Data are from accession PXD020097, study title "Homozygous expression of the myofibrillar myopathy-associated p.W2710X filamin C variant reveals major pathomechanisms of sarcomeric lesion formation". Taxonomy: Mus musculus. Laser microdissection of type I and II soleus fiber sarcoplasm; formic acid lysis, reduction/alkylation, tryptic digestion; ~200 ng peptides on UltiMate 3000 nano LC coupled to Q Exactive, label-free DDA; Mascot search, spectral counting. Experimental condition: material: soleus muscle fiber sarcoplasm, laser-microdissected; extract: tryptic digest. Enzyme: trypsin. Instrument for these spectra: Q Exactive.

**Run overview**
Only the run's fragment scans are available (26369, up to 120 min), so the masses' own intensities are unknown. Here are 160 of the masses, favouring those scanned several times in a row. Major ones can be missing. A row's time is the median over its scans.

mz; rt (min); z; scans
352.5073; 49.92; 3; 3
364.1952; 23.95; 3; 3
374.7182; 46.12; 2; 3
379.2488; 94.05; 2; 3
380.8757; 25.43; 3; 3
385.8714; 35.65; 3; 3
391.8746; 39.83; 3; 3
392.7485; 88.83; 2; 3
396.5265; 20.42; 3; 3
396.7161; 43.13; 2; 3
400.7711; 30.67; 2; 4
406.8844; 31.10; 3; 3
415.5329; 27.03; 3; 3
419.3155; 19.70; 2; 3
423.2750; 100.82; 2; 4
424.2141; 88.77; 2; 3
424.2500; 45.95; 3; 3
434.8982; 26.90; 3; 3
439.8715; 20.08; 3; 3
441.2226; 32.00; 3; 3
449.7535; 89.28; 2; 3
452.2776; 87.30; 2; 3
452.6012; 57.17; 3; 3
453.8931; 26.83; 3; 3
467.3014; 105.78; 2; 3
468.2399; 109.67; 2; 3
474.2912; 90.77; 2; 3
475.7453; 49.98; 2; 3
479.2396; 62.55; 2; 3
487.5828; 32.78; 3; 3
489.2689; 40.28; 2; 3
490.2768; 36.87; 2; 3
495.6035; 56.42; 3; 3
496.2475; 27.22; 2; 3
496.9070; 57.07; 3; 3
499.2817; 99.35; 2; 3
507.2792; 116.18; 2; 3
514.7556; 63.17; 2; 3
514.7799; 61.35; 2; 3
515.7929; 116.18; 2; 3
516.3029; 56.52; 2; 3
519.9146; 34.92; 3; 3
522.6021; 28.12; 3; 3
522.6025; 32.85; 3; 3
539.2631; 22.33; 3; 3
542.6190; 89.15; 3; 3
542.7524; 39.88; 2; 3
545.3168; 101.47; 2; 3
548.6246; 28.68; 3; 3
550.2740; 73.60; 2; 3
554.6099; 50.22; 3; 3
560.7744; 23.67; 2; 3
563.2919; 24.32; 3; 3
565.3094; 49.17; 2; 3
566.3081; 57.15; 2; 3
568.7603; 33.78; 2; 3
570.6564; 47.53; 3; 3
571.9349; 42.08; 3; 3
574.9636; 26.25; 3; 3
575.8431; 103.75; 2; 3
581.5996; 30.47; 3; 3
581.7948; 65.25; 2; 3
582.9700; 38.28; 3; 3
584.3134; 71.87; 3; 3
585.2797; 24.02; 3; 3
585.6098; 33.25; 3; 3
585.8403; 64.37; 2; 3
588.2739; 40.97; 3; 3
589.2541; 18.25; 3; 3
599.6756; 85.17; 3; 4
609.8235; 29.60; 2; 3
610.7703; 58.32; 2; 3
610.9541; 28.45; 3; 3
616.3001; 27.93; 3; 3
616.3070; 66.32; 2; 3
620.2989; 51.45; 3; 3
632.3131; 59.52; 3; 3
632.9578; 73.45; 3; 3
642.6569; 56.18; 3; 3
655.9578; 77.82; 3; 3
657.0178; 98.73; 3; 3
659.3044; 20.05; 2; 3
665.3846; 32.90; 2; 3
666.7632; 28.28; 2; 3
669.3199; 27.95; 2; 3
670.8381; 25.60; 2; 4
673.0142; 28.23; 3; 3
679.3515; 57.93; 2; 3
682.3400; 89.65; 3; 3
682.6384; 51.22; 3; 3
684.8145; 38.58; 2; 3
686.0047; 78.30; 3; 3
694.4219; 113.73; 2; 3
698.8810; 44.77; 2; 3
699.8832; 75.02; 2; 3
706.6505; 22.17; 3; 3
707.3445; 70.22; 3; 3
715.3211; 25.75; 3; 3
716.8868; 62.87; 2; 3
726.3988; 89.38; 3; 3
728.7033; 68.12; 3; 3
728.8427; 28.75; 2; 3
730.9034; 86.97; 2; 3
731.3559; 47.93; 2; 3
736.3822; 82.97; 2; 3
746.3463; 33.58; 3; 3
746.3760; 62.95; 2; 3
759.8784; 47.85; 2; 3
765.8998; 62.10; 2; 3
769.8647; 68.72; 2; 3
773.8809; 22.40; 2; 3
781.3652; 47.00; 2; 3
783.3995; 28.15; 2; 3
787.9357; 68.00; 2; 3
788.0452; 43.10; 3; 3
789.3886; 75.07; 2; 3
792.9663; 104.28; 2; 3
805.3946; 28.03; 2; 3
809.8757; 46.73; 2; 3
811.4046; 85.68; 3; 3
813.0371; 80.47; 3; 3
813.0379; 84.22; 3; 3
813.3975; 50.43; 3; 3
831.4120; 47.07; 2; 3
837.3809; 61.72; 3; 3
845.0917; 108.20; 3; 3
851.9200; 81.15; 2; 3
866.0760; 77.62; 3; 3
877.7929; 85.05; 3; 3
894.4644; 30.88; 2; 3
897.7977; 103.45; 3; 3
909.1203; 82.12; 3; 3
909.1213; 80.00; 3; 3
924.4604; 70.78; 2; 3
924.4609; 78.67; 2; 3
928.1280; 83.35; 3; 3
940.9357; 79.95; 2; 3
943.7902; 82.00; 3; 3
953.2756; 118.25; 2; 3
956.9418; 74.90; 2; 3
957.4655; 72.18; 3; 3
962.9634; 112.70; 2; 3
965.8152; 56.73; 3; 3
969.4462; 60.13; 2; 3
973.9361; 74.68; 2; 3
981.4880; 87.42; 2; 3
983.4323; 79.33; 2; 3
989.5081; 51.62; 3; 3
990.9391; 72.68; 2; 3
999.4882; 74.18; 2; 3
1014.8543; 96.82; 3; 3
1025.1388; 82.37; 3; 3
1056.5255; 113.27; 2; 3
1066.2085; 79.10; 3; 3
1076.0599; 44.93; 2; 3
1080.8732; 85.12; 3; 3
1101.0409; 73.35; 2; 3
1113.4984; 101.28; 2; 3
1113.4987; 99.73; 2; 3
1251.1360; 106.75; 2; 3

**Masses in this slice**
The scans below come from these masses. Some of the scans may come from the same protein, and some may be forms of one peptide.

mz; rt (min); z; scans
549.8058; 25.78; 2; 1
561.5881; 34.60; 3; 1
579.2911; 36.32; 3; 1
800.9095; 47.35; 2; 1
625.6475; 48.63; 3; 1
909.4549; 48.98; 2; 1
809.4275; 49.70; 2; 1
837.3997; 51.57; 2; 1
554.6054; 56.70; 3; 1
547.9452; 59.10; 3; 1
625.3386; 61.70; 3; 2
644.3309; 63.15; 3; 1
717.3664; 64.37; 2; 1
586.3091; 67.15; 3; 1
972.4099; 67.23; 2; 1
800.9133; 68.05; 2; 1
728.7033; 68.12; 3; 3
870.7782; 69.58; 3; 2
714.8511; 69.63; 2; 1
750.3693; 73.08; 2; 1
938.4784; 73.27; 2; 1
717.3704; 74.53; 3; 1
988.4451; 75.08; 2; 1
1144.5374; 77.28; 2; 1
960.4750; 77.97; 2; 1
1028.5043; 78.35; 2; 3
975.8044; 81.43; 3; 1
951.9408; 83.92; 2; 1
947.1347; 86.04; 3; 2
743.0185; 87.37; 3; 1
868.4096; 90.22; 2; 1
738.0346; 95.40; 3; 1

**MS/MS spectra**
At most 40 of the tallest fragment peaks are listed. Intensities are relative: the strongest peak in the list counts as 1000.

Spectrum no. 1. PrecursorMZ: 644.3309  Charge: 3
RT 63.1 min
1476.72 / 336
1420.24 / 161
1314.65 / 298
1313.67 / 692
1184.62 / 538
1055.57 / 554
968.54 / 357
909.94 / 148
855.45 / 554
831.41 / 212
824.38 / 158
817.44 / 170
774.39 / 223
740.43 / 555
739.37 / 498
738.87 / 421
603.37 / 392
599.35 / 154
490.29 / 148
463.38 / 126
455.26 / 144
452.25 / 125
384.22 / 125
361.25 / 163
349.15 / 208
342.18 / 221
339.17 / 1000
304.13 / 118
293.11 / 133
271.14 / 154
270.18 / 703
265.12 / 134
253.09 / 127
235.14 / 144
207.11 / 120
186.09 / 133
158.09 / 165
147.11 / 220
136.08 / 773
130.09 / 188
Peaks accounted for:
mz,ion
136.08,imm Y
270.18,b2+
1313.67,y11+
740.43,y6+
855.45,y7+
1055.57,y9+
1184.62,y10+
739.37,y12++ isotope
738.87,y12++
603.37,y5+
968.54,y8+
1476.72,y12+
774.39,y13++
342.18,int(K[Formyl]NA)
147.11,y1+
831.41,y14++
349.15,int(NAY)
130.09,y1-NH3+
158.09,int(NA-CO)
361.25,y3+
271.14,int(K[Formyl]N)
490.29,y4+
455.26,b4+
265.12,int(YE-CO)
186.09,int(NA)
293.11,int(YE)
253.09,int(DH)
384.22,b3+
Ranking:
- IK[Formyl]NAYEESLDHLETLK [very likely]
Protein: Myosin-1 (Myh1, Q5SX40)

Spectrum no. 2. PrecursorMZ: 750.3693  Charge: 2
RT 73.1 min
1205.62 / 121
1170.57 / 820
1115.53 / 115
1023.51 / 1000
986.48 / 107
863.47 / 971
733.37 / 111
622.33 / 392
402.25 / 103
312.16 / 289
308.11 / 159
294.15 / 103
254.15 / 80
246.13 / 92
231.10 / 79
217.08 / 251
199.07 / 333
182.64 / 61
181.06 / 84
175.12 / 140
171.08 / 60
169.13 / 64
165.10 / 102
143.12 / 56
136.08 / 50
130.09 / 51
Peaks accounted for:
mz,ion
1023.51,y8+
863.47,y7+
1170.57,y9+
622.33,y5+
199.07,b2-H2O+
312.16,b3-H2O+
217.08,b2+
308.11,int(FC[Carbamidomethyl])
733.37,y6-NH3+
136.08,imm Y
Ranking:
- ESIFC[Carbamidomethyl]IQYNVRA [very likely]
Protein: Myosin-1 (Myh1, Q5SX40) (or a close relative)

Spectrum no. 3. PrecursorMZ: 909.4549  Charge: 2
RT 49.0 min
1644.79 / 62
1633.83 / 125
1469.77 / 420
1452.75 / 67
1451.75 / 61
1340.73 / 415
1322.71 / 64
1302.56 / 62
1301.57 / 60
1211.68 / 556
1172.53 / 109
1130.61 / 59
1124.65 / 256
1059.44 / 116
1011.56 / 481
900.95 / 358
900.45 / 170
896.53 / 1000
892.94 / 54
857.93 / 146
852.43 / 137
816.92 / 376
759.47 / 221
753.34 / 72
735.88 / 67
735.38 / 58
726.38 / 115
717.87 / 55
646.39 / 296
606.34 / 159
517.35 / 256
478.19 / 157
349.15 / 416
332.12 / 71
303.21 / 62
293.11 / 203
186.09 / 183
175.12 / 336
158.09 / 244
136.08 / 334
Peaks accounted for:
mz,ion
896.53,y7+
1211.68,y10+
1011.56,y8+
1469.77,y12+
349.15,b3+
1340.73,y11+
816.92,y13++
900.95,prec-NH3++
175.12,y1+
136.08,imm Y
646.39,y5+
1124.65,y9+
517.35,y4+
158.09,a2+
759.47,y6+
293.11,int(YE)
186.09,b2+
900.45,prec-H2O++
606.34,y10++
478.19,b4+
852.43,y14++
1059.44,b9+
726.38,y12-H2O++
1172.53,b10+
332.12,b3-NH3+
735.88,y12++ isotope
1452.75,y12-H2O+ isotope
1322.71,y11-H2O+
1302.56,b11+ isotope
303.21,y2+
1451.75,y12-H2O+
1301.57,b11+
735.38,y12++
Ranking:
- NAYEESLDHLETLKR [near certain]
Protein: Myosin-1 (Myh1, Q5SX40)

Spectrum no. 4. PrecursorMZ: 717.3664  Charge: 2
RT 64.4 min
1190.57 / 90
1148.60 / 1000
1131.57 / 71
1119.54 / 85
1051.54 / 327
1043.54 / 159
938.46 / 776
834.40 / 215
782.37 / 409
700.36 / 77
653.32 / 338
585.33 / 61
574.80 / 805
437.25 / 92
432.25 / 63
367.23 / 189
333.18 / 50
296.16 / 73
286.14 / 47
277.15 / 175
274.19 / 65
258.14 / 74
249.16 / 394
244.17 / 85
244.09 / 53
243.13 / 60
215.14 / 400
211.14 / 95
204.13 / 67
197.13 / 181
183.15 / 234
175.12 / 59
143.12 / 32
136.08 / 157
Peaks accounted for: no assignments
Ranking: no confident match

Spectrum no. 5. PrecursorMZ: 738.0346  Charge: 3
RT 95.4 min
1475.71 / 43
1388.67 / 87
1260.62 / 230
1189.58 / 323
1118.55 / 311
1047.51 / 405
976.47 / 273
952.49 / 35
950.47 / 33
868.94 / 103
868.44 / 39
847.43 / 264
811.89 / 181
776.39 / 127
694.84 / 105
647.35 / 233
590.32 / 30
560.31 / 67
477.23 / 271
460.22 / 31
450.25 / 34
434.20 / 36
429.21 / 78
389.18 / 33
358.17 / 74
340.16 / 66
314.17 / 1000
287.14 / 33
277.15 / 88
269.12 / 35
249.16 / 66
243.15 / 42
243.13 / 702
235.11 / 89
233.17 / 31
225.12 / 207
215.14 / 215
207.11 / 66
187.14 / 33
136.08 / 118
Peaks accounted for:
mz,ion
314.17,b3+
243.13,b2+
1047.51,y12+
1189.58,y14+
1118.55,y13+
976.47,y11+
477.23,b4+
847.43,y10+
647.35,y8+
1260.62,y15+
215.14,a2+
225.12,b2-H2O+
811.89,y19++
776.39,y9+
136.08,imm Y
694.84,y17++
235.11,int(AY)
277.15,int(YL)
1388.67,y17+
560.31,y7+
207.11,int(AY-CO)
249.16,int(YL-CO)
1475.71,y18+
243.15,int(GGK)
868.44,y20++
287.14,int(SGAA)
590.32,b5+
Ranking:
- [Formyl]-TLAYLFSGAAAAAEAESGGGGGKK [very likely]
Protein: Myosin-1 (Myh1, Q5SX40)

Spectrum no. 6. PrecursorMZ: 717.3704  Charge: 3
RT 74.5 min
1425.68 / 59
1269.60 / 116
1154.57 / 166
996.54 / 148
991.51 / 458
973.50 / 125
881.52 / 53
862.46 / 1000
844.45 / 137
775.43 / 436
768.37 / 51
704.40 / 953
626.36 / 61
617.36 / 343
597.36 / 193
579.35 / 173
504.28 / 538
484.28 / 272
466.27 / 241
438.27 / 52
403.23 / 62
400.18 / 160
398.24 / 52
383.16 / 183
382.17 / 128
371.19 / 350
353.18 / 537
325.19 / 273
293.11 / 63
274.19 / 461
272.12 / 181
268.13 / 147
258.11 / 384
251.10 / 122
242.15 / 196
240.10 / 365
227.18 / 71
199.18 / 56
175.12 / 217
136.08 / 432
Peaks accounted for:
mz,ion
862.46,y8+
704.40,y6+
504.28,y4+
353.18,b3-H2O+
274.19,y2+
991.51,y9+
775.43,y7+
136.08,imm Y
258.11,b2+
240.10,b2-H2O+
371.19,b3+
617.36,y5+
484.28,b4+
466.27,b4-H2O+
175.12,y1+
242.15,int(QI)
597.36,b5+
272.12,int(K[Formyl]D)
579.35,b5-H2O+
1154.57,y10+
400.18,int(QK[Formyl]D)
996.54,b8+
844.45,y8-H2O+
973.50,y9-H2O+
1269.60,y11+
227.18,int(IL)
293.11,int(YE)
403.23,y3+
1425.68,y12+
199.18,int(IL-CO)
881.52,b7+
398.24,int(LQK[Formyl])
768.37,y13-H2O++
Ranking:
- EQILLQK[Formyl]DYESASLTEVR [very likely]
Protein: Alpha-actinin-2 (Actn2, Q9JI91)

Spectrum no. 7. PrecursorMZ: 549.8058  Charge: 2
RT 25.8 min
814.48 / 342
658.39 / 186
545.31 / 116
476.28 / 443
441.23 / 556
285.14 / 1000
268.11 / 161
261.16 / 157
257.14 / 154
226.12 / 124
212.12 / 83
Peaks accounted for:
mz,ion
285.14,b2+
441.23,b3+
476.28,y8++
814.48,y7+
658.39,y6+
261.16,y2+
257.14,a2+
545.31,y5+
Ranking:
- FHK[Formyl]IANVNK [very likely]
Protein: Alpha-actinin-2 (Actn2, Q9JI91) (or a close relative)

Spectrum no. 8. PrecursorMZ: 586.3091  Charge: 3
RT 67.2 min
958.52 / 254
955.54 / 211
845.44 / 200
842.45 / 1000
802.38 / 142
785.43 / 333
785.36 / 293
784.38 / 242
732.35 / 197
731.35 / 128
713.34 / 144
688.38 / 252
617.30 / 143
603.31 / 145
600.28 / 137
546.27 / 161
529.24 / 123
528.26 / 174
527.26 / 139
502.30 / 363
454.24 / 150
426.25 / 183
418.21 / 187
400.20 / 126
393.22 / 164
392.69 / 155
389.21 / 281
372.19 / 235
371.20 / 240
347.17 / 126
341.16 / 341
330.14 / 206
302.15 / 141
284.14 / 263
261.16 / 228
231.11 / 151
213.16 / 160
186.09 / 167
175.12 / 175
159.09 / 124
Peaks accounted for:
mz,ion
842.45,y7+
502.30,y4+
341.16,int(GPW)
785.43,y6+
785.36,b8-NH3+
389.21,y3+
284.14,int(PW)
688.38,y5+
784.38,b8-H2O+
371.20,y3-H2O+
372.19,y3-NH3+
261.16,y2+
955.54,y8+
330.14,b3-NH3+
418.21,b4+
528.26,b5-H2O+
186.09,int(AN)
393.22,y6++
546.27,b5+
454.24,int(IGPW)
713.34,b7-H2O+
617.30,b6+
802.38,b8+
600.28,b6-NH3+
731.35,b7+
400.20,b4-H2O+
347.17,b3+
159.09,imm W
529.24,b5-NH3+
Ranking:
- QFAAQANAIGPWIQNK [near certain]
Protein: Alpha-actinin-2 (Actn2, Q9JI91)

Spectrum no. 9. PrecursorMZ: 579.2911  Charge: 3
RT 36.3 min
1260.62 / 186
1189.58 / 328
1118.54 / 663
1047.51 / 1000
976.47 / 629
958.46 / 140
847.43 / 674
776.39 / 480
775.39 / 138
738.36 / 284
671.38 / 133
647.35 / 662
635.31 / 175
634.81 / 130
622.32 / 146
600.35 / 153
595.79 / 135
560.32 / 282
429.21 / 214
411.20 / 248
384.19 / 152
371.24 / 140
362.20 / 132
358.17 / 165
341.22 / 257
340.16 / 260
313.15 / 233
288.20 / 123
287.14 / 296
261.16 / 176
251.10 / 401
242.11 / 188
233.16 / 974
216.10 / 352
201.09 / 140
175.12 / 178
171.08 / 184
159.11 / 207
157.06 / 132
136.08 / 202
Relative to scan 5, the neutral mass is about 476.23 Da lighter. The peaks in common include scan 5's y8+, y9+, y10+, y11+, y12+, y13+, y14+ and y15+.
Peaks accounted for:
mz,ion
1047.51,y12+
233.16,a2+
847.43,y10+
1118.54,y13+
647.35,y8+
976.47,y11+
776.39,y9+
216.10,int(SGA)
1189.58,y14+
287.14,int(SGAA)
738.36,y18++
560.32,y7+
1260.62,y15+
261.16,b2+
201.09,int(AE)
371.24,y4-H2O+
958.46,y11-H2O+
Ranking:
- LFSGAAAAAEAESGGGGGKK [near certain]
Protein: Myosin-1 (Myh1, Q5SX40)

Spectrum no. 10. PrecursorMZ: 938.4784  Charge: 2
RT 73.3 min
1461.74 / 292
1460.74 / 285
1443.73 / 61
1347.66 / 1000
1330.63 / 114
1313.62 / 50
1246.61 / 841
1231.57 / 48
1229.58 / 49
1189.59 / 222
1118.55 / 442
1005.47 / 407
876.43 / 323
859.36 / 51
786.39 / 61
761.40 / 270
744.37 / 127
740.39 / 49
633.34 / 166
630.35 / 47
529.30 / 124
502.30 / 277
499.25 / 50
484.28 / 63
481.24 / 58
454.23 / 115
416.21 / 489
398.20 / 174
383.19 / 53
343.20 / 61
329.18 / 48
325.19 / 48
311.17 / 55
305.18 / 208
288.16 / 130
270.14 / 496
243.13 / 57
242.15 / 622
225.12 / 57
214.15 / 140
Peaks accounted for:
mz,ion
1347.66,y12+
1246.61,y11+
242.15,int(IQ)
270.14,b3-H2O+
416.21,b4+
1118.55,y9+
1005.47,y8+
876.43,y7+
1461.74,y13+ isotope
1460.74,y13+
502.30,y4+
761.40,y6+
1189.59,y10+
398.20,b4-H2O+
633.34,y5+
214.15,int(IQ-CO)
288.16,b3+
744.37,y6-NH3+
529.30,b5+
1330.63,y12-NH3+
343.20,int(QIT)
786.39,y14-NH3++
225.12,int(LE-H2O)
243.13,int(LE)
311.17,int(SIQ-H2O)
1229.58,y11-NH3+
740.39,b8-H2O+
329.18,int(SIQ)
325.19,int(QIT-H2O)
630.35,b6+
Ranking:
- SSIQITGALEDQMNQLK [near certain]
Protein: Alpha-actinin-2 (Actn2, Q9JI91)

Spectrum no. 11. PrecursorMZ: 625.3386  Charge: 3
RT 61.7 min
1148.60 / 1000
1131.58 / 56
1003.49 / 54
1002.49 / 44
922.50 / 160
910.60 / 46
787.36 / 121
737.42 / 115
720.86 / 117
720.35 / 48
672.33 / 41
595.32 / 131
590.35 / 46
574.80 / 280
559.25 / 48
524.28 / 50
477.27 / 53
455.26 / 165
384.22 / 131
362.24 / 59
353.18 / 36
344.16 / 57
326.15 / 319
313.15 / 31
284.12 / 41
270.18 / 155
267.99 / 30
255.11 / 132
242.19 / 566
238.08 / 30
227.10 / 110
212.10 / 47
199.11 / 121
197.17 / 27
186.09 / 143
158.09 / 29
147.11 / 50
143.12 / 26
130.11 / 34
Peaks accounted for:
mz,ion
1148.60,y10+
242.19,a2+
574.80,y10++
455.26,b4+
922.50,y8+
270.18,b2+
186.09,int(NA)
595.32,b6-H2O+
384.22,b3+
199.11,int(PE-CO)
737.42,y6+
227.10,int(PE)
362.24,y3+
344.16,int(NASA)
477.27,y4+
147.11,y1+
524.28,b5-H2O+
559.25,int(PEGQF)
590.35,y5+
672.33,int(PEGQFI)
284.12,int(PEG)
158.09,int(NA-CO)
Ranking:
- [Carbamidomethyl]-VLNASAIPEGQFIDSKK [likely]
Protein: Myosin-1 (Myh1, Q5SX40) (or a close relative), if the peptide is right

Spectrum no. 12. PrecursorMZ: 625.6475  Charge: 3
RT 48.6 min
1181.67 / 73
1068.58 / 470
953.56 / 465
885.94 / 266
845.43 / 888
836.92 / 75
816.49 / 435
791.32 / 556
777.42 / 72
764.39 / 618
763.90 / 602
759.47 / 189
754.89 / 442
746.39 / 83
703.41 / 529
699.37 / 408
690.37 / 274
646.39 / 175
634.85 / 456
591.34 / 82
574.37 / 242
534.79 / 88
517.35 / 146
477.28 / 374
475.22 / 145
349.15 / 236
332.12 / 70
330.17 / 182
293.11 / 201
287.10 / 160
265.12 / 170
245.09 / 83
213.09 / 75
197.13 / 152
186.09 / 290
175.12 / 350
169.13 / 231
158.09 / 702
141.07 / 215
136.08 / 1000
Peaks accounted for:
mz,ion
136.08,imm Y
845.43,y13++
158.09,a2+
764.39,y12++ isotope
763.90,y12++
1068.58,y8+
953.56,y7+
634.85,y10++
754.89,y12-H2O++
699.37,y11++
477.28,y7++
175.12,y1+
186.09,b2+
690.37,y11-H2O++
349.15,b3+
293.11,int(YE)
759.47,y6+
330.17,int(ESL)
646.39,y5+
265.12,int(YE-CO)
517.35,y4+
534.79,y8++
591.34,y9++
1181.67,y9+
332.12,b3-NH3+
Ranking:
- NAYEESLDH[Carbamidomethyl]LETLKR [toss-up]
- NAYEESLDHLETLK[Carbamidomethyl]R [long shot]
- NAYEESLDHLE[Carbamidomethyl]TLKR [long shot]
Protein: Myosin-1 (Myh1, Q5SX40), if the peptide is right

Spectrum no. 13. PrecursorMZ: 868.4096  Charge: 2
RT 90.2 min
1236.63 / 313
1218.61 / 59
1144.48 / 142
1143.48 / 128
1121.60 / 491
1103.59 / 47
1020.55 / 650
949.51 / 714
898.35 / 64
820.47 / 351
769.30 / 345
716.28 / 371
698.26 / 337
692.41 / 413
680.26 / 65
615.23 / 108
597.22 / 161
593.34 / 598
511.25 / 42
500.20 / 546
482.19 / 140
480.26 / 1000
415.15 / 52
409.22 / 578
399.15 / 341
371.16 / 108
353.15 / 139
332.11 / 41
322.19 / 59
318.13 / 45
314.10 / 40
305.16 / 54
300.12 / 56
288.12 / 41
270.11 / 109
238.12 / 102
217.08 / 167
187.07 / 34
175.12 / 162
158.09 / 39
Peaks accounted for:
mz,ion
480.26,y4+
949.51,y8+
1020.55,y9+
593.34,y5+
409.22,y3+
500.20,b5+
1121.60,y10+
692.41,y6+
716.28,b7+
820.47,y7+
769.30,b8-H2O+
399.15,b4+
698.26,b7-H2O+
1236.63,y11+
217.08,int(TD)
175.12,y1+
597.22,b6-H2O+
1144.48,b11+ isotope
482.19,b5-H2O+
1143.48,b11+
270.11,int(TAD[Dehydrated])
371.16,a4+
615.23,b6+
898.35,b9-H2O+
322.19,y2+
1218.61,y11-H2O+
300.12,int(TDT-H2O)
305.16,y2-NH3+
415.15,int(D[Dehydrated]TDT)
1103.59,y10-H2O+
318.13,int(TDT)
288.12,int(DTA)
314.10,int(D[Dehydrated]TD)
158.09,y1-NH3+
Ranking:
- ETAD[Dehydrated]TDTAEQVIASFR [long shot]
- ETADT[Dehydrated]DTAEQVIASFR [long shot]
- ET[Dehydrated]ADTDTAEQVIASFR [long shot]
- E[Dehydrated]TADTDTAEQVIASFR [long shot]
Protein: Alpha-actinin-2 (Actn2, Q9JI91)

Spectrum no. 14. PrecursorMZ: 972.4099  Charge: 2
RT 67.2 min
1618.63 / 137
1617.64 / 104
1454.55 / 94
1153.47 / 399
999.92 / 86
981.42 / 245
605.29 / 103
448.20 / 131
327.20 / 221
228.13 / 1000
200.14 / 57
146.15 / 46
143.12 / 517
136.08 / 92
Peaks accounted for:
mz,ion
228.13,b2+
143.12,a1+
1153.47,y11+
981.42,y9+
327.20,b3+
1618.63,y15+ isotope
448.20,y4+
1617.64,y15+
605.29,b5+
1454.55,y14+
136.08,imm Y
200.14,a2+
Ranking:
- [Carbamidomethyl]-LGVYDADGDGDFDVDDAK [long shot]
Protein: Isoform 2 of Aspartyl/asparaginyl beta-hydroxylase (Asph, Q8BSY0-2) (or a close relative), if the peptide is right

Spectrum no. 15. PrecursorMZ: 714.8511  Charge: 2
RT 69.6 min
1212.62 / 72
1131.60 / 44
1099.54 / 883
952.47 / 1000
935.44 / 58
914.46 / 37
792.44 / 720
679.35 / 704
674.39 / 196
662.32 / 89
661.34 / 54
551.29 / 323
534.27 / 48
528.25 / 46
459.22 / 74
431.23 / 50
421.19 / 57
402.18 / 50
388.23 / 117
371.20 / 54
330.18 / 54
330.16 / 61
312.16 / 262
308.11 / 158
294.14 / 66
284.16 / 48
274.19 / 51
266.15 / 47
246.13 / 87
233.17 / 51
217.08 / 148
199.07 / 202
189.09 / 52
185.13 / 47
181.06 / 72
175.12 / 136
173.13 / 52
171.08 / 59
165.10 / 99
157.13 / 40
Against scan 2, the neutral mass is about 71.04 Da lighter. Recurring here: that scan's b2+. Shifted by that mass: scan 2's y5+ to 551.29 (y4+ here), y7+ to 792.44 (y6+ here), y8+ to 952.47 (y7+ here), y9+ to 1099.54 (y8+ here).
Peaks accounted for:
mz,ion
952.47,y7+
1099.54,y8+
792.44,y6+
679.35,y5+
551.29,y4+
312.16,b3-H2O+
199.07,b2-H2O+
308.11,int(FC[Carbamidomethyl])
217.08,b2+
175.12,y1+
388.23,y3+
662.32,y5-NH3+
459.22,b4-H2O+
1212.62,y9+
330.16,b3+
935.44,y7-NH3+
421.19,int(IFC[Carbamidomethyl])
371.20,y3-NH3+
189.09,a2+
274.19,y2+
402.18,int(C[Carbamidomethyl]IQ)
534.27,y4-NH3+
Ranking:
- ESIFC[Carbamidomethyl]IQYNVR [near certain]
Protein: Myosin-1 (Myh1, Q5SX40) (or a close relative)

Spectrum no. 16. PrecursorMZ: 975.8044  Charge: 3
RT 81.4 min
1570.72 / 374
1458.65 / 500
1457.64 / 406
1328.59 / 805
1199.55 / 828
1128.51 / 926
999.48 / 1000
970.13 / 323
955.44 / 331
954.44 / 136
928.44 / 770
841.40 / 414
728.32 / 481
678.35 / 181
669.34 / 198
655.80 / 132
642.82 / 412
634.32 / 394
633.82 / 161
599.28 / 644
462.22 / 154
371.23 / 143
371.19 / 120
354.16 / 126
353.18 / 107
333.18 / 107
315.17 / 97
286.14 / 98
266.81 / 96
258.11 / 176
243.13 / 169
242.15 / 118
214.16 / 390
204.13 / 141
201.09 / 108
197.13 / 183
Peaks accounted for:
mz,ion
999.48,y9+
1128.51,y10+
1199.55,y11+
1328.59,y12+
928.44,y8+
599.28,y5+
1458.65,y13+ isotope
728.32,y6+
841.40,y7+
642.82,b11++
1457.64,y13+
634.32,b11-NH3++
214.16,a2+
1570.72,y14+
955.44,b8-NH3+
970.13,prec-NH3+++
669.34,b12-H2O++
678.35,b12++
258.11,int(EQ)
243.13,int(IE)
633.82,b11-H2O++
462.22,y4+
204.13,y2+
954.44,b8-H2O+
655.80,y12-H2O++
354.16,b3-NH3+
371.19,b3+
242.15,b2+
201.09,int(EA)
333.18,y3+
353.18,b3-H2O+
315.17,y3-H2O+
Ranking:
- QIEQEKSELQAALEEAEASLEHEEGK [near certain]
Protein: Myosin-1 (Myh1, Q5SX40)

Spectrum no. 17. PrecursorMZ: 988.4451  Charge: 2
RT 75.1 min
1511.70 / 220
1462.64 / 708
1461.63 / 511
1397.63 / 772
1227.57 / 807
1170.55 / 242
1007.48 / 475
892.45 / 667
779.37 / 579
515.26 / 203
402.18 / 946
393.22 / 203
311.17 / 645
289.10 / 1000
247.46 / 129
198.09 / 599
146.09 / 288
Peaks accounted for:
mz,ion
289.10,b2+
402.18,b3+
1227.57,y11+
1397.63,y13-CH4SO+
1462.64,y13+ isotope
892.45,y8+
779.37,y7+
1461.63,y13+
1007.48,y9+
1170.55,y10+
393.22,y3+
515.26,b4+
Ranking:
- [Carbamidomethyl]-AC[Carbamidomethyl]LISM[Oxidation]GYDLGEAEFAR [very likely]
Protein: Alpha-actinin-2 (Actn2, Q9JI91)

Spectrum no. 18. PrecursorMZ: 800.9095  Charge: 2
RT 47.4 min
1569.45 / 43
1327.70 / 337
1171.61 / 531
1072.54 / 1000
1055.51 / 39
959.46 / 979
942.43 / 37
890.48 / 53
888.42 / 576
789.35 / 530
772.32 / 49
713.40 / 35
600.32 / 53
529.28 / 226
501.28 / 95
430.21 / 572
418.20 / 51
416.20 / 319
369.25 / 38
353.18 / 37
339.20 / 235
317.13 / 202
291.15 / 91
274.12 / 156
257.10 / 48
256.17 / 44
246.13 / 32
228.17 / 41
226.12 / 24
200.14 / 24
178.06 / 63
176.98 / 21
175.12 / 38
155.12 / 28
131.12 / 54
Peaks accounted for:
mz,ion
1072.54,y9+
959.46,y8+
888.42,y7+
430.21,b3+
1171.61,y10+
789.35,y6+
1327.70,y11+
416.20,int(C[Carbamidomethyl]K[Formyl]V)
529.28,b4+
317.13,int(C[Carbamidomethyl]K[Formyl])
274.12,b2+
501.28,a4+
418.20,y3+
772.32,y6-NH3+
256.17,int(K[Formyl]V)
228.17,int(K[Formyl]V-CO)
1055.51,y9-NH3+
175.12,y1+
369.25,int(K[Formyl]VL)
942.43,y8-NH3+
713.40,b6+
246.13,a2+
Ranking:
- IC[Carbamidomethyl]K[Formyl]VLAVNQENER [very likely]
Protein: Alpha-actinin-2 (Actn2, Q9JI91)

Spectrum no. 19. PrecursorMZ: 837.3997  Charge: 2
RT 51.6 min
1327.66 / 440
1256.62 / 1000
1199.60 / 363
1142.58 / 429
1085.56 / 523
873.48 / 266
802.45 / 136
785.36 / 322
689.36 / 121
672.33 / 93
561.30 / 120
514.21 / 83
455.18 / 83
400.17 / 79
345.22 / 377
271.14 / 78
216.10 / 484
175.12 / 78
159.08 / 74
Peaks accounted for:
mz,ion
1256.62,y13+
1085.56,y10+
216.10,b3+
1327.66,y14+
1142.58,y11+
345.22,y3+
1199.60,y12+
873.48,y8+
802.45,y7+
689.36,y6+
561.30,y5+
672.33,y6-NH3+
514.21,b7-H2O+
400.17,b5-H2O+
175.12,y1+
159.08,b2+
Ranking:
- TGGMAGGGPDALQTDGLR [near certain]
Protein: Synaptopodin-2 (Synpo2, Q91YE8)

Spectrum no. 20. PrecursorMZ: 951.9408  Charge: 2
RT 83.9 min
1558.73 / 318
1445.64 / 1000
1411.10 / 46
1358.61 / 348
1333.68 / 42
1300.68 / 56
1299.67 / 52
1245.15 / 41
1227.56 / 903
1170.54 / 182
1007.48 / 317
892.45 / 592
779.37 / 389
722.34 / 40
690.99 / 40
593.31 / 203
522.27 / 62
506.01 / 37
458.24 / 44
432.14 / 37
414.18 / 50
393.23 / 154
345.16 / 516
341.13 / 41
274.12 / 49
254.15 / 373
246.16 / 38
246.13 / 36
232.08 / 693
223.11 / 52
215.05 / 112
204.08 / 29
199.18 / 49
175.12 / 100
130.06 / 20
Against scan 17, the neutral mass is about 73.01 Da lighter. Shared peaks include that scan's y3+, y7+, y8+, y9+, y10+ and y11+.
Peaks accounted for:
mz,ion
1445.64,y13+
1227.56,y11+
232.08,b2+
892.45,y8+
345.16,b3+
779.37,y7+
1358.61,y12+
1558.73,y14+
1007.48,y9+
593.31,y5+
1170.54,y10+
393.23,y3+
175.12,y1+
522.27,y4+
274.12,int(C[Carbamidomethyl]L)
458.24,b4+
722.34,y6+
246.16,y2+
246.13,int(C[Carbamidomethyl]L-CO)
204.08,a2+
Ranking:
- AC[Carbamidomethyl]LISMGYDLGEAEFAR [near certain]
Protein: Alpha-actinin-2 (Actn2, Q9JI91)

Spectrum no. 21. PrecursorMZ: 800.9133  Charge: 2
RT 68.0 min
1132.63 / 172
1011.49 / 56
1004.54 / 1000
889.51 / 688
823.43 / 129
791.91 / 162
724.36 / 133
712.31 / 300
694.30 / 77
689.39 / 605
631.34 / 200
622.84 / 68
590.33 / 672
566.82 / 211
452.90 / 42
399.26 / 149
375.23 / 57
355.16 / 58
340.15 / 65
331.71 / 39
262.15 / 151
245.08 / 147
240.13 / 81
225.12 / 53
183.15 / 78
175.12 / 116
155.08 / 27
Peaks accounted for:
mz,ion
1004.54,y9+
889.51,y8+
590.33,y5+
689.39,y6+
712.31,b6+
566.82,y10++
631.34,y11++
1132.63,y10+
791.91,prec-H2O++
262.15,y2+
245.08,int(DE)
175.12,y1+
694.30,b6-H2O+
340.15,b3+
375.23,y3+
1011.49,b9+
225.12,b2+
Ranking:
- [Gln->pyro-Glu]-QLDEKDSLVSQLSR [near certain]
Protein: Myosin-1 (Myh1, Q5SX40)

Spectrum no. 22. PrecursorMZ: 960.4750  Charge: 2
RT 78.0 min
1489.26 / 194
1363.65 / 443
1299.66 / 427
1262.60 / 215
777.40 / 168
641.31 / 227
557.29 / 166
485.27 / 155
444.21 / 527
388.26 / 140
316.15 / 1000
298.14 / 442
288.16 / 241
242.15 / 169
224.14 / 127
Peaks accounted for:
mz,ion
316.15,b3+
444.21,b4+
1363.65,y12+
298.14,b3-H2O+
1299.66,y12-CH4SO+
288.16,a3+
641.31,b6-NH3+
1262.60,y11+
242.15,int(IQ)
777.40,y6+
557.29,b5+
485.27,y4-NH3+
388.26,y3+
Ranking:
- [Formyl]-SSIQITGALEDQM[Oxidation]NQLK [toss-up]
Protein: Alpha-actinin-2 (Actn2, Q9JI91), if the peptide is right

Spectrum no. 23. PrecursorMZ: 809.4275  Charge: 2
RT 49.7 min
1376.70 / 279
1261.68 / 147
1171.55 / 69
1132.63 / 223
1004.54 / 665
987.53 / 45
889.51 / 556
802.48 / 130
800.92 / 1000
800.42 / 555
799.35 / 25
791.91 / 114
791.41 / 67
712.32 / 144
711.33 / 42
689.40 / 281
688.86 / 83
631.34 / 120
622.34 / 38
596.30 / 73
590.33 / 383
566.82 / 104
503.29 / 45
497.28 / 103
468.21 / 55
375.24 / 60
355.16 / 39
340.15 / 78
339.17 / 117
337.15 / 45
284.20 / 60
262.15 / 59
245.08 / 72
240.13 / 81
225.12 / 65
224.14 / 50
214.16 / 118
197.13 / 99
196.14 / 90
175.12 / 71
Against scan 21, the neutral mass is about 17.03 Da heavier. Shared peaks include that scan's y3+, y5+, y6+, y8+, y9+, y10+, y10++ and y11++.
Peaks accounted for:
mz,ion
800.92,prec-NH3++
1004.54,y9+
889.51,y8+
800.42,prec-H2O++
590.33,y5+
689.40,y6+
1376.70,y12+
1132.63,y10+
1261.68,y11+
712.32,b6-NH3+
802.48,y7+
631.34,y11++
214.16,a2+
339.17,b3-H2O+
566.82,y10++
688.86,y12++
340.15,b3-NH3+
596.30,b5-H2O+
245.08,int(DE)
175.12,y1+
225.12,b2-NH3+
375.24,y3+
262.15,y2+
468.21,b4-H2O+
224.14,b2-H2O+
503.29,y4+
711.33,b6-H2O+
622.34,y11-H2O++
799.35,b7-NH3+
Ranking:
- QLDEKDSLVSQLSR [near certain]
Protein: Myosin-1 (Myh1, Q5SX40)

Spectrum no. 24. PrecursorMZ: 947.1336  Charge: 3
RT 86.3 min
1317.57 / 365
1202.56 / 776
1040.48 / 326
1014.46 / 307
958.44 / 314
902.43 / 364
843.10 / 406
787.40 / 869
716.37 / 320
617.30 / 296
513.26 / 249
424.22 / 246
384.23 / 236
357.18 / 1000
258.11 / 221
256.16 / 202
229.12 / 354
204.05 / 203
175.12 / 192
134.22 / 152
Peaks accounted for:
mz,ion
357.18,b3+
787.40,y7+
1202.56,y10+
1317.57,y11+
902.43,y8+
229.12,b2+
716.37,y6+
958.44,y16++
617.30,y5+
384.23,int(QIAA)
258.11,int(EQ)
256.16,int(IAA)
175.12,y1+
Ranking:
- VEQIAAIAQELNELDYHDAVNVNDR [very likely]
Protein: Alpha-actinin-2 (Actn2, Q9JI91)

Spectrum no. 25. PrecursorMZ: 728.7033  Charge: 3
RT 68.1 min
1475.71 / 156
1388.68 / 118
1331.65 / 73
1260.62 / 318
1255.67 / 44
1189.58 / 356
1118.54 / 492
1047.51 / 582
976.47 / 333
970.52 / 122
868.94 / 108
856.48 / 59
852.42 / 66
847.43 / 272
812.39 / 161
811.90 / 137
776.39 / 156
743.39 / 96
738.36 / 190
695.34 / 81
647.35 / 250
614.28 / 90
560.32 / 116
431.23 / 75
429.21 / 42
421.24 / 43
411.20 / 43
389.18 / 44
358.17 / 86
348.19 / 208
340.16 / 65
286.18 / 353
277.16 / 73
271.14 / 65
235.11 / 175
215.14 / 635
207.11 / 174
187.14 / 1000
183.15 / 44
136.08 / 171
Relative to scan 5, the neutral mass is about 27.99 Da lighter. Recurring here: that scan's y11+, y12+, y13+, y14+, y15+, y17+, y18+ and y19++. Moved by the same mass: that scan's b2+ to 215.14, b3+ to 286.18.
Peaks accounted for:
mz,ion
187.14,a2+
215.14,b2+
1047.51,y12+
1118.54,y13+
1189.58,y14+
286.18,b3+
976.47,y11+
1260.62,y15+
847.43,y10+
647.35,y8+
348.19,int(LAY)
738.36,y18++
235.11,int(AY)
207.11,int(AY-CO)
136.08,imm Y
812.39,y19++ isotope
1475.71,y18+
776.39,y9+
811.90,y19++
1388.68,y17+
560.32,y7+
431.23,b4-H2O+
277.16,int(YL)
1331.65,y16+
271.14,int(GAAA)
Ranking:
- TLAYLFSGAAAAAEAESGGGGGKK [near certain]
Protein: Myosin-1 (Myh1, Q5SX40)

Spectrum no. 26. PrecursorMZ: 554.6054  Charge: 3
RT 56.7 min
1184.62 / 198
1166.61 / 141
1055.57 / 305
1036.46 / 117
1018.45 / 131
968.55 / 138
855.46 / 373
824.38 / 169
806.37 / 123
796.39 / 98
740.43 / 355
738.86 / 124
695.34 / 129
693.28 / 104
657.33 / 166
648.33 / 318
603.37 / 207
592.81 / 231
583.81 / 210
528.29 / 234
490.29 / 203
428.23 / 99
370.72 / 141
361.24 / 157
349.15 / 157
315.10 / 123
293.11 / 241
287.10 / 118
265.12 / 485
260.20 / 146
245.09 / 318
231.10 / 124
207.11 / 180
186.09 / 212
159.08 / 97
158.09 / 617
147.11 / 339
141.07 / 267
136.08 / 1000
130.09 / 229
Relative to scan 3, this peptide measures about 156.10 Da lighter. Shared peaks include that scan's b2+ and b3+. Shifted by that mass: that scan's y2+ to 147.11 (y1+ here), y4+ to 361.24 (y3+ here), y5+ to 490.29 (y4+ here), y6+ to 603.37 (y5+ here), y7+ to 740.43 (y6+ here).
Peaks accounted for:
mz,ion
136.08,imm Y
158.09,a2+
265.12,int(YE-CO)
855.46,y7+
740.43,y6+
147.11,y1+
648.33,y11-H2O++
1055.57,y9+
293.11,int(YE)
528.29,y9++
592.81,y10++
130.09,y1-NH3+
186.09,b2+
583.81,y10-H2O++
603.37,y5+
490.29,y4+
1184.62,y10+
657.33,y11++
349.15,b3+
361.24,y3+
260.20,y2+
1166.61,y10-H2O+
370.72,y6++
968.55,y8+
738.86,y12++
231.10,int(ET)
428.23,y7++
Ranking:
- NAYEESLDHLETLK [near certain]
Protein: Myosin-1 (Myh1, Q5SX40)

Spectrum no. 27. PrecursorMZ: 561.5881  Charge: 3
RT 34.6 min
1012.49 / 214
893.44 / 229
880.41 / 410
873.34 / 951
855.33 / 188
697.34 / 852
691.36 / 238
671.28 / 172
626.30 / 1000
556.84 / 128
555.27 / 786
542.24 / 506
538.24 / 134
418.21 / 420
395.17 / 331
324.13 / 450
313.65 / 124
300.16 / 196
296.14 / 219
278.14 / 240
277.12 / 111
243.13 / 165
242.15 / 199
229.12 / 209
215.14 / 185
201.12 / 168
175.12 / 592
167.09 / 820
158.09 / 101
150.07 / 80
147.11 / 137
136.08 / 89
Peaks accounted for:
mz,ion
626.30,y5+
873.34,b7+
697.34,y6+
167.09,a1+
555.27,y4+
175.12,y1+
542.24,b4+
324.13,b2+
418.21,y3+
395.17,b3+
278.14,y4++
296.14,a2+
1012.49,y9+
229.12,int(DL)
300.16,int(DLA)
855.33,b7-H2O+
671.28,b5+
201.12,int(DL-CO)
538.24,y4-NH3+
313.65,y5++
277.12,int(FE)
158.09,y1-NH3+
Ranking:
- [Carbamidomethyl]-HEAFESDLAAHQDR [toss-up]
- H[Carbamidomethyl]EAFESDLAAHQDR [long shot]
Protein: Alpha-actinin-2 (Actn2, Q9JI91) (or a close relative), if the peptide is right

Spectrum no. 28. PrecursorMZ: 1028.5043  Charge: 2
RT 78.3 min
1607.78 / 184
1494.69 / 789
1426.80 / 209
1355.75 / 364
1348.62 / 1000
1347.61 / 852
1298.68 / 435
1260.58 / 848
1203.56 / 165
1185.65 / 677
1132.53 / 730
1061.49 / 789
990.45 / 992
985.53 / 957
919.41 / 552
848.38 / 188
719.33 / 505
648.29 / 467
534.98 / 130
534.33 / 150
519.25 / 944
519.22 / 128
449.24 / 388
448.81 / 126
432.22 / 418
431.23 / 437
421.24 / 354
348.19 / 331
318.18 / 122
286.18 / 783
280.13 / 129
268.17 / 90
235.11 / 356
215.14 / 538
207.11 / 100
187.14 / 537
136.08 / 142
Against scan 25, the neutral mass is about 128.09 Da lighter. The peaks in common include that scan's b2+ and b3+. Shifted by that mass: that scan's y7+ to 432.22 (y6+ here), y8+ to 519.25 (y7+ here), y9+ to 648.29 (y8+ here), y10+ to 719.33 (y9+ here), y11+ to 848.38 (y10+ here).
Peaks accounted for:
mz,ion
1348.62,y17+ isotope
990.45,y12+
519.25,y7+
1347.61,y17+
1260.58,y16+
1061.49,y13+
1494.69,y18+
286.18,b3+
1132.53,y14+
919.41,y11+
215.14,b2+
187.14,a2+
719.33,y9+
648.29,y8+
431.23,b4-H2O+
432.22,y6+
449.24,b4+
235.11,int(AY)
421.24,a4+
348.19,int(LAY)
848.38,y10+
1607.78,y19+
1203.56,y15+
136.08,imm Y
318.18,y4+
207.11,int(AY-CO)
268.17,b3-H2O+
Ranking:
- TLAYLFSGAAAAAEAESGGGGGK [near certain]
Protein: Myosin-1 (Myh1, Q5SX40)

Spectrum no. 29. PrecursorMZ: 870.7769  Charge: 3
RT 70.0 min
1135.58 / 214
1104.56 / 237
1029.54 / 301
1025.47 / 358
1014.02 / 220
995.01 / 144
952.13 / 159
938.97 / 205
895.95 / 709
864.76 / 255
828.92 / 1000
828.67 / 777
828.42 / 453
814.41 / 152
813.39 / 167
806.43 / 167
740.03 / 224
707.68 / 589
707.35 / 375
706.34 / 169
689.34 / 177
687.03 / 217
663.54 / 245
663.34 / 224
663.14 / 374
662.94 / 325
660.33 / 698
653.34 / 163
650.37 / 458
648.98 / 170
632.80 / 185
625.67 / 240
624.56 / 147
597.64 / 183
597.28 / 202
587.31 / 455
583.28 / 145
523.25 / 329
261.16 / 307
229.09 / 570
Peaks accounted for:
mz,ion
229.09,b2+
523.25,y4+
261.16,y2+
632.80,b11++
689.34,b12++
806.43,y7+
995.01,b17++
Ranking:
- NNIDKLEGDHQLIQE[Carbamidomethyl]ALVFDNK [long shot]
Protein: Alpha-actinin-2 (Actn2, Q9JI91), if the peptide is right

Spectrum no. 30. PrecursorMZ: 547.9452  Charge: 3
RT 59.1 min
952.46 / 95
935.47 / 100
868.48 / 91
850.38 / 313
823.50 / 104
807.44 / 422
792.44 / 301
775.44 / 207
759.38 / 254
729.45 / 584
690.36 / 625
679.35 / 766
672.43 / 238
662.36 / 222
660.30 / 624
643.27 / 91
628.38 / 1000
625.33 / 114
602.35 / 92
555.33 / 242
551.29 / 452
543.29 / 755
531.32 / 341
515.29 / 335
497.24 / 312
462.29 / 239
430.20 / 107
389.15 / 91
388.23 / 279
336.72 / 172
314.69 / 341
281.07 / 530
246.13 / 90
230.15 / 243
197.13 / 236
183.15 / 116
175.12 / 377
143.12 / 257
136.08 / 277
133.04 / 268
Against scan 15, the neutral mass is about 213.13 Da heavier. Recurring here: scan 15's y1+, y3+, y4+, y5+, y6+ and y7+. Shifted by that mass: scan 15's b2+ to 430.20 (b3+ here), b3+ to 543.29 (b4+ here).
Peaks accounted for:
mz,ion
679.35,y5+
543.29,b4+
690.36,b5+
551.29,y4+
175.12,y1+
515.29,a4+
850.38,b6+
792.44,y6+
388.23,y3+
136.08,imm Y
133.04,imm C(cam)
662.36,a5+
430.20,b3+
952.46,y7+
Ranking:
- [Carbamidomethyl]-RESIFC[Carbamidomethyl]IQYNVR [toss-up]
- RE[Carbamidomethyl]SIFC[Carbamidomethyl]IQYNVR [long shot]
Protein: Myosin-1 (Myh1, Q5SX40) (or a close relative), if the peptide is right

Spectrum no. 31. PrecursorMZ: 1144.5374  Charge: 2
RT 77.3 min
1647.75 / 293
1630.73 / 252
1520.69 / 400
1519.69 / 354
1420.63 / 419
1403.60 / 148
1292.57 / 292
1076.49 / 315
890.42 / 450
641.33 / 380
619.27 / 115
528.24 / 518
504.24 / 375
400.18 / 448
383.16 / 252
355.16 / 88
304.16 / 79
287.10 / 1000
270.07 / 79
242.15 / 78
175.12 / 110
Peaks accounted for:
mz,ion
287.10,b2+
528.24,b4+
890.42,y8+
400.18,b3+
1420.63,y13+
1520.69,y14+ isotope
641.33,b5+
504.24,y4+
1519.69,y14+
1076.49,y10+
1647.75,y15+
1292.57,y12+
383.16,b3-NH3+
1630.73,y15-NH3+
1403.60,y13-NH3+
619.27,y5+
175.12,y1+
270.07,b2-NH3+
304.16,y2+
242.15,int(LQ)
Ranking:
- [Carbamidomethyl]-NDLQLQVQSEADSLADAEER [likely]
- ND[Carbamidomethyl]LQLQVQSEADSLADAEER [long shot]
Protein: Myosin-1 (Myh1, Q5SX40) (or a close relative), if the peptide is right

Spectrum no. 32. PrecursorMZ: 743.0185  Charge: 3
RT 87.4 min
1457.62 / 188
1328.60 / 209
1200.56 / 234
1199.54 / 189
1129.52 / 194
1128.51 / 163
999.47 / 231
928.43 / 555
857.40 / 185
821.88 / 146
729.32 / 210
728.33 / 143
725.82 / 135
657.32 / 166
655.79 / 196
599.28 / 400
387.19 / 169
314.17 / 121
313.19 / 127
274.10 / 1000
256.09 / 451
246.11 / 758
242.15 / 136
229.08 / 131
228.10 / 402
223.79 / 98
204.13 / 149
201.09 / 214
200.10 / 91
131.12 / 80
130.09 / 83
Against scan 16, this peptide measures about 698.36 Da lighter. Shared peaks include that scan's y5+, y6+, y8+, y9+, y10+, y11+, y12+ and y13+.
Peaks accounted for:
mz,ion
274.10,b2+
246.11,a2+
928.43,y8+
256.09,b2-H2O+
599.28,y5+
999.47,y9+
201.09,int(EA)
729.32,y13++
1328.60,y12+
655.79,y12-H2O++
1129.52,y10+ isotope
1199.54,y11+
1457.62,y13+
387.19,b3+
657.32,b6+
1128.51,y10+
204.13,y2+
728.33,y6+
242.15,int(LQ)
313.19,int(LQA)
314.17,int(ALE)
200.10,int(QA)
130.09,y1-NH3+
Ranking:
- [Carbamidomethyl]-SELQAALEEAEASLEHEEGK [likely]
Protein: Myosin-1 (Myh1, Q5SX40), if the peptide is right

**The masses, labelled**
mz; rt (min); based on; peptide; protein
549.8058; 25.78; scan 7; FHK[Formyl]IANVNK; Actn2 (or a close relative)
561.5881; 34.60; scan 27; [Carbamidomethyl]-HEAFESDLAAHQDR (uncertain); Actn2 (or a close relative), if the peptide is right
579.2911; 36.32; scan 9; LFSGAAAAAEAESGGGGGKK; Myh1
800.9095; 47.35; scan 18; IC[Carbamidomethyl]K[Formyl]VLAVNQENER; Actn2
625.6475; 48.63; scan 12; NAYEESLDH[Carbamidomethyl]LETLKR (only a guess); Myh1, if the peptide is right
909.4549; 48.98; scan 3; NAYEESLDHLETLKR; Myh1
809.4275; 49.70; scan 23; QLDEKDSLVSQLSR; Myh1
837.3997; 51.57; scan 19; TGGMAGGGPDALQTDGLR; Synpo2
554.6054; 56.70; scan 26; NAYEESLDHLETLK; Myh1
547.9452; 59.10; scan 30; [Carbamidomethyl]-RESIFC[Carbamidomethyl]IQYNVR (uncertain); Myh1 (or a close relative), if the peptide is right
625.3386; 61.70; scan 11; [Carbamidomethyl]-VLNASAIPEGQFIDSKK (uncertain); Myh1 (or a close relative), if the peptide is right
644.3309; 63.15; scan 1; IK[Formyl]NAYEESLDHLETLK; Myh1
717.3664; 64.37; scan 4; unlabelled; -
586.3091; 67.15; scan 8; QFAAQANAIGPWIQNK; Actn2
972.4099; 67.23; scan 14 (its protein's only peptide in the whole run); [Carbamidomethyl]-LGVYDADGDGDFDVDDAK (only a guess); Asph (or a close relative), if the peptide is right (rests on one peptide)
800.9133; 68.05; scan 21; [Gln->pyro-Glu]-QLDEKDSLVSQLSR; Myh1
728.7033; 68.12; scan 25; TLAYLFSGAAAAAEAESGGGGGKK; Myh1
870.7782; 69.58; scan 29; NNIDKLEGDHQLIQE[Carbamidomethyl]ALVFDNK (only a guess); Actn2, if the peptide is right
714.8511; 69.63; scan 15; ESIFC[Carbamidomethyl]IQYNVR; Myh1 (or a close relative)
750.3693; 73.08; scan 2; ESIFC[Carbamidomethyl]IQYNVRA; Myh1 (or a close relative)
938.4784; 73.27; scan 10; SSIQITGALEDQMNQLK; Actn2
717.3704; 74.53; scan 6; EQILLQK[Formyl]DYESASLTEVR; Actn2
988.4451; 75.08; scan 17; [Carbamidomethyl]-AC[Carbamidomethyl]LISM[Oxidation]GYDLGEAEFAR; Actn2
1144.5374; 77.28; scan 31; [Carbamidomethyl]-NDLQLQVQSEADSLADAEER (uncertain); Myh1 (or a close relative), if the peptide is right
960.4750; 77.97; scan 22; [Formyl]-SSIQITGALEDQM[Oxidation]NQLK (only a guess); Actn2, if the peptide is right
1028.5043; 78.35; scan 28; TLAYLFSGAAAAAEAESGGGGGK; Myh1
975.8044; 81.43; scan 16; QIEQEKSELQAALEEAEASLEHEEGK; Myh1
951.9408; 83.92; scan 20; AC[Carbamidomethyl]LISMGYDLGEAEFAR; Actn2
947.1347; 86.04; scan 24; VEQIAAIAQELNELDYHDAVNVNDR; Actn2
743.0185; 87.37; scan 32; [Carbamidomethyl]-SELQAALEEAEASLEHEEGK (uncertain); Myh1, if the peptide is right
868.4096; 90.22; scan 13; ETAD[Dehydrated]TDTAEQVIASFR (site uncertain); Actn2
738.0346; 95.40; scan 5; [Formyl]-TLAYLFSGAAAAAEAESGGGGGKK; Myh1

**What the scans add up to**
- Scans 1, 2, 3, 5, 9, 15, 16, 21, 23, 25, 26 and 28: 10 peptides of Myosin-1 (Myh1, Q5SX40). These scans cover residues 619-642, 816-827, 1297-1310, 1491-1507 and 1539-1564 of its 1942 residues. 2 of the peptides could also come from a close relative. Scans 11, 12, 30, 31 and 32 may belong here too.
- Scans 6, 7, 8, 10, 13, 17, 18, 20 and 24: 8 peptides of Alpha-actinin-2 (Actn2, Q9JI91). These scans cover residues 94-102, 269-281, 421-438, 458-482, 641-656, 663-679, 780-796 and 821-836 of its 894 residues. 1 of the peptides could also come from a close relative. Scans 22, 27 and 29 may belong here too.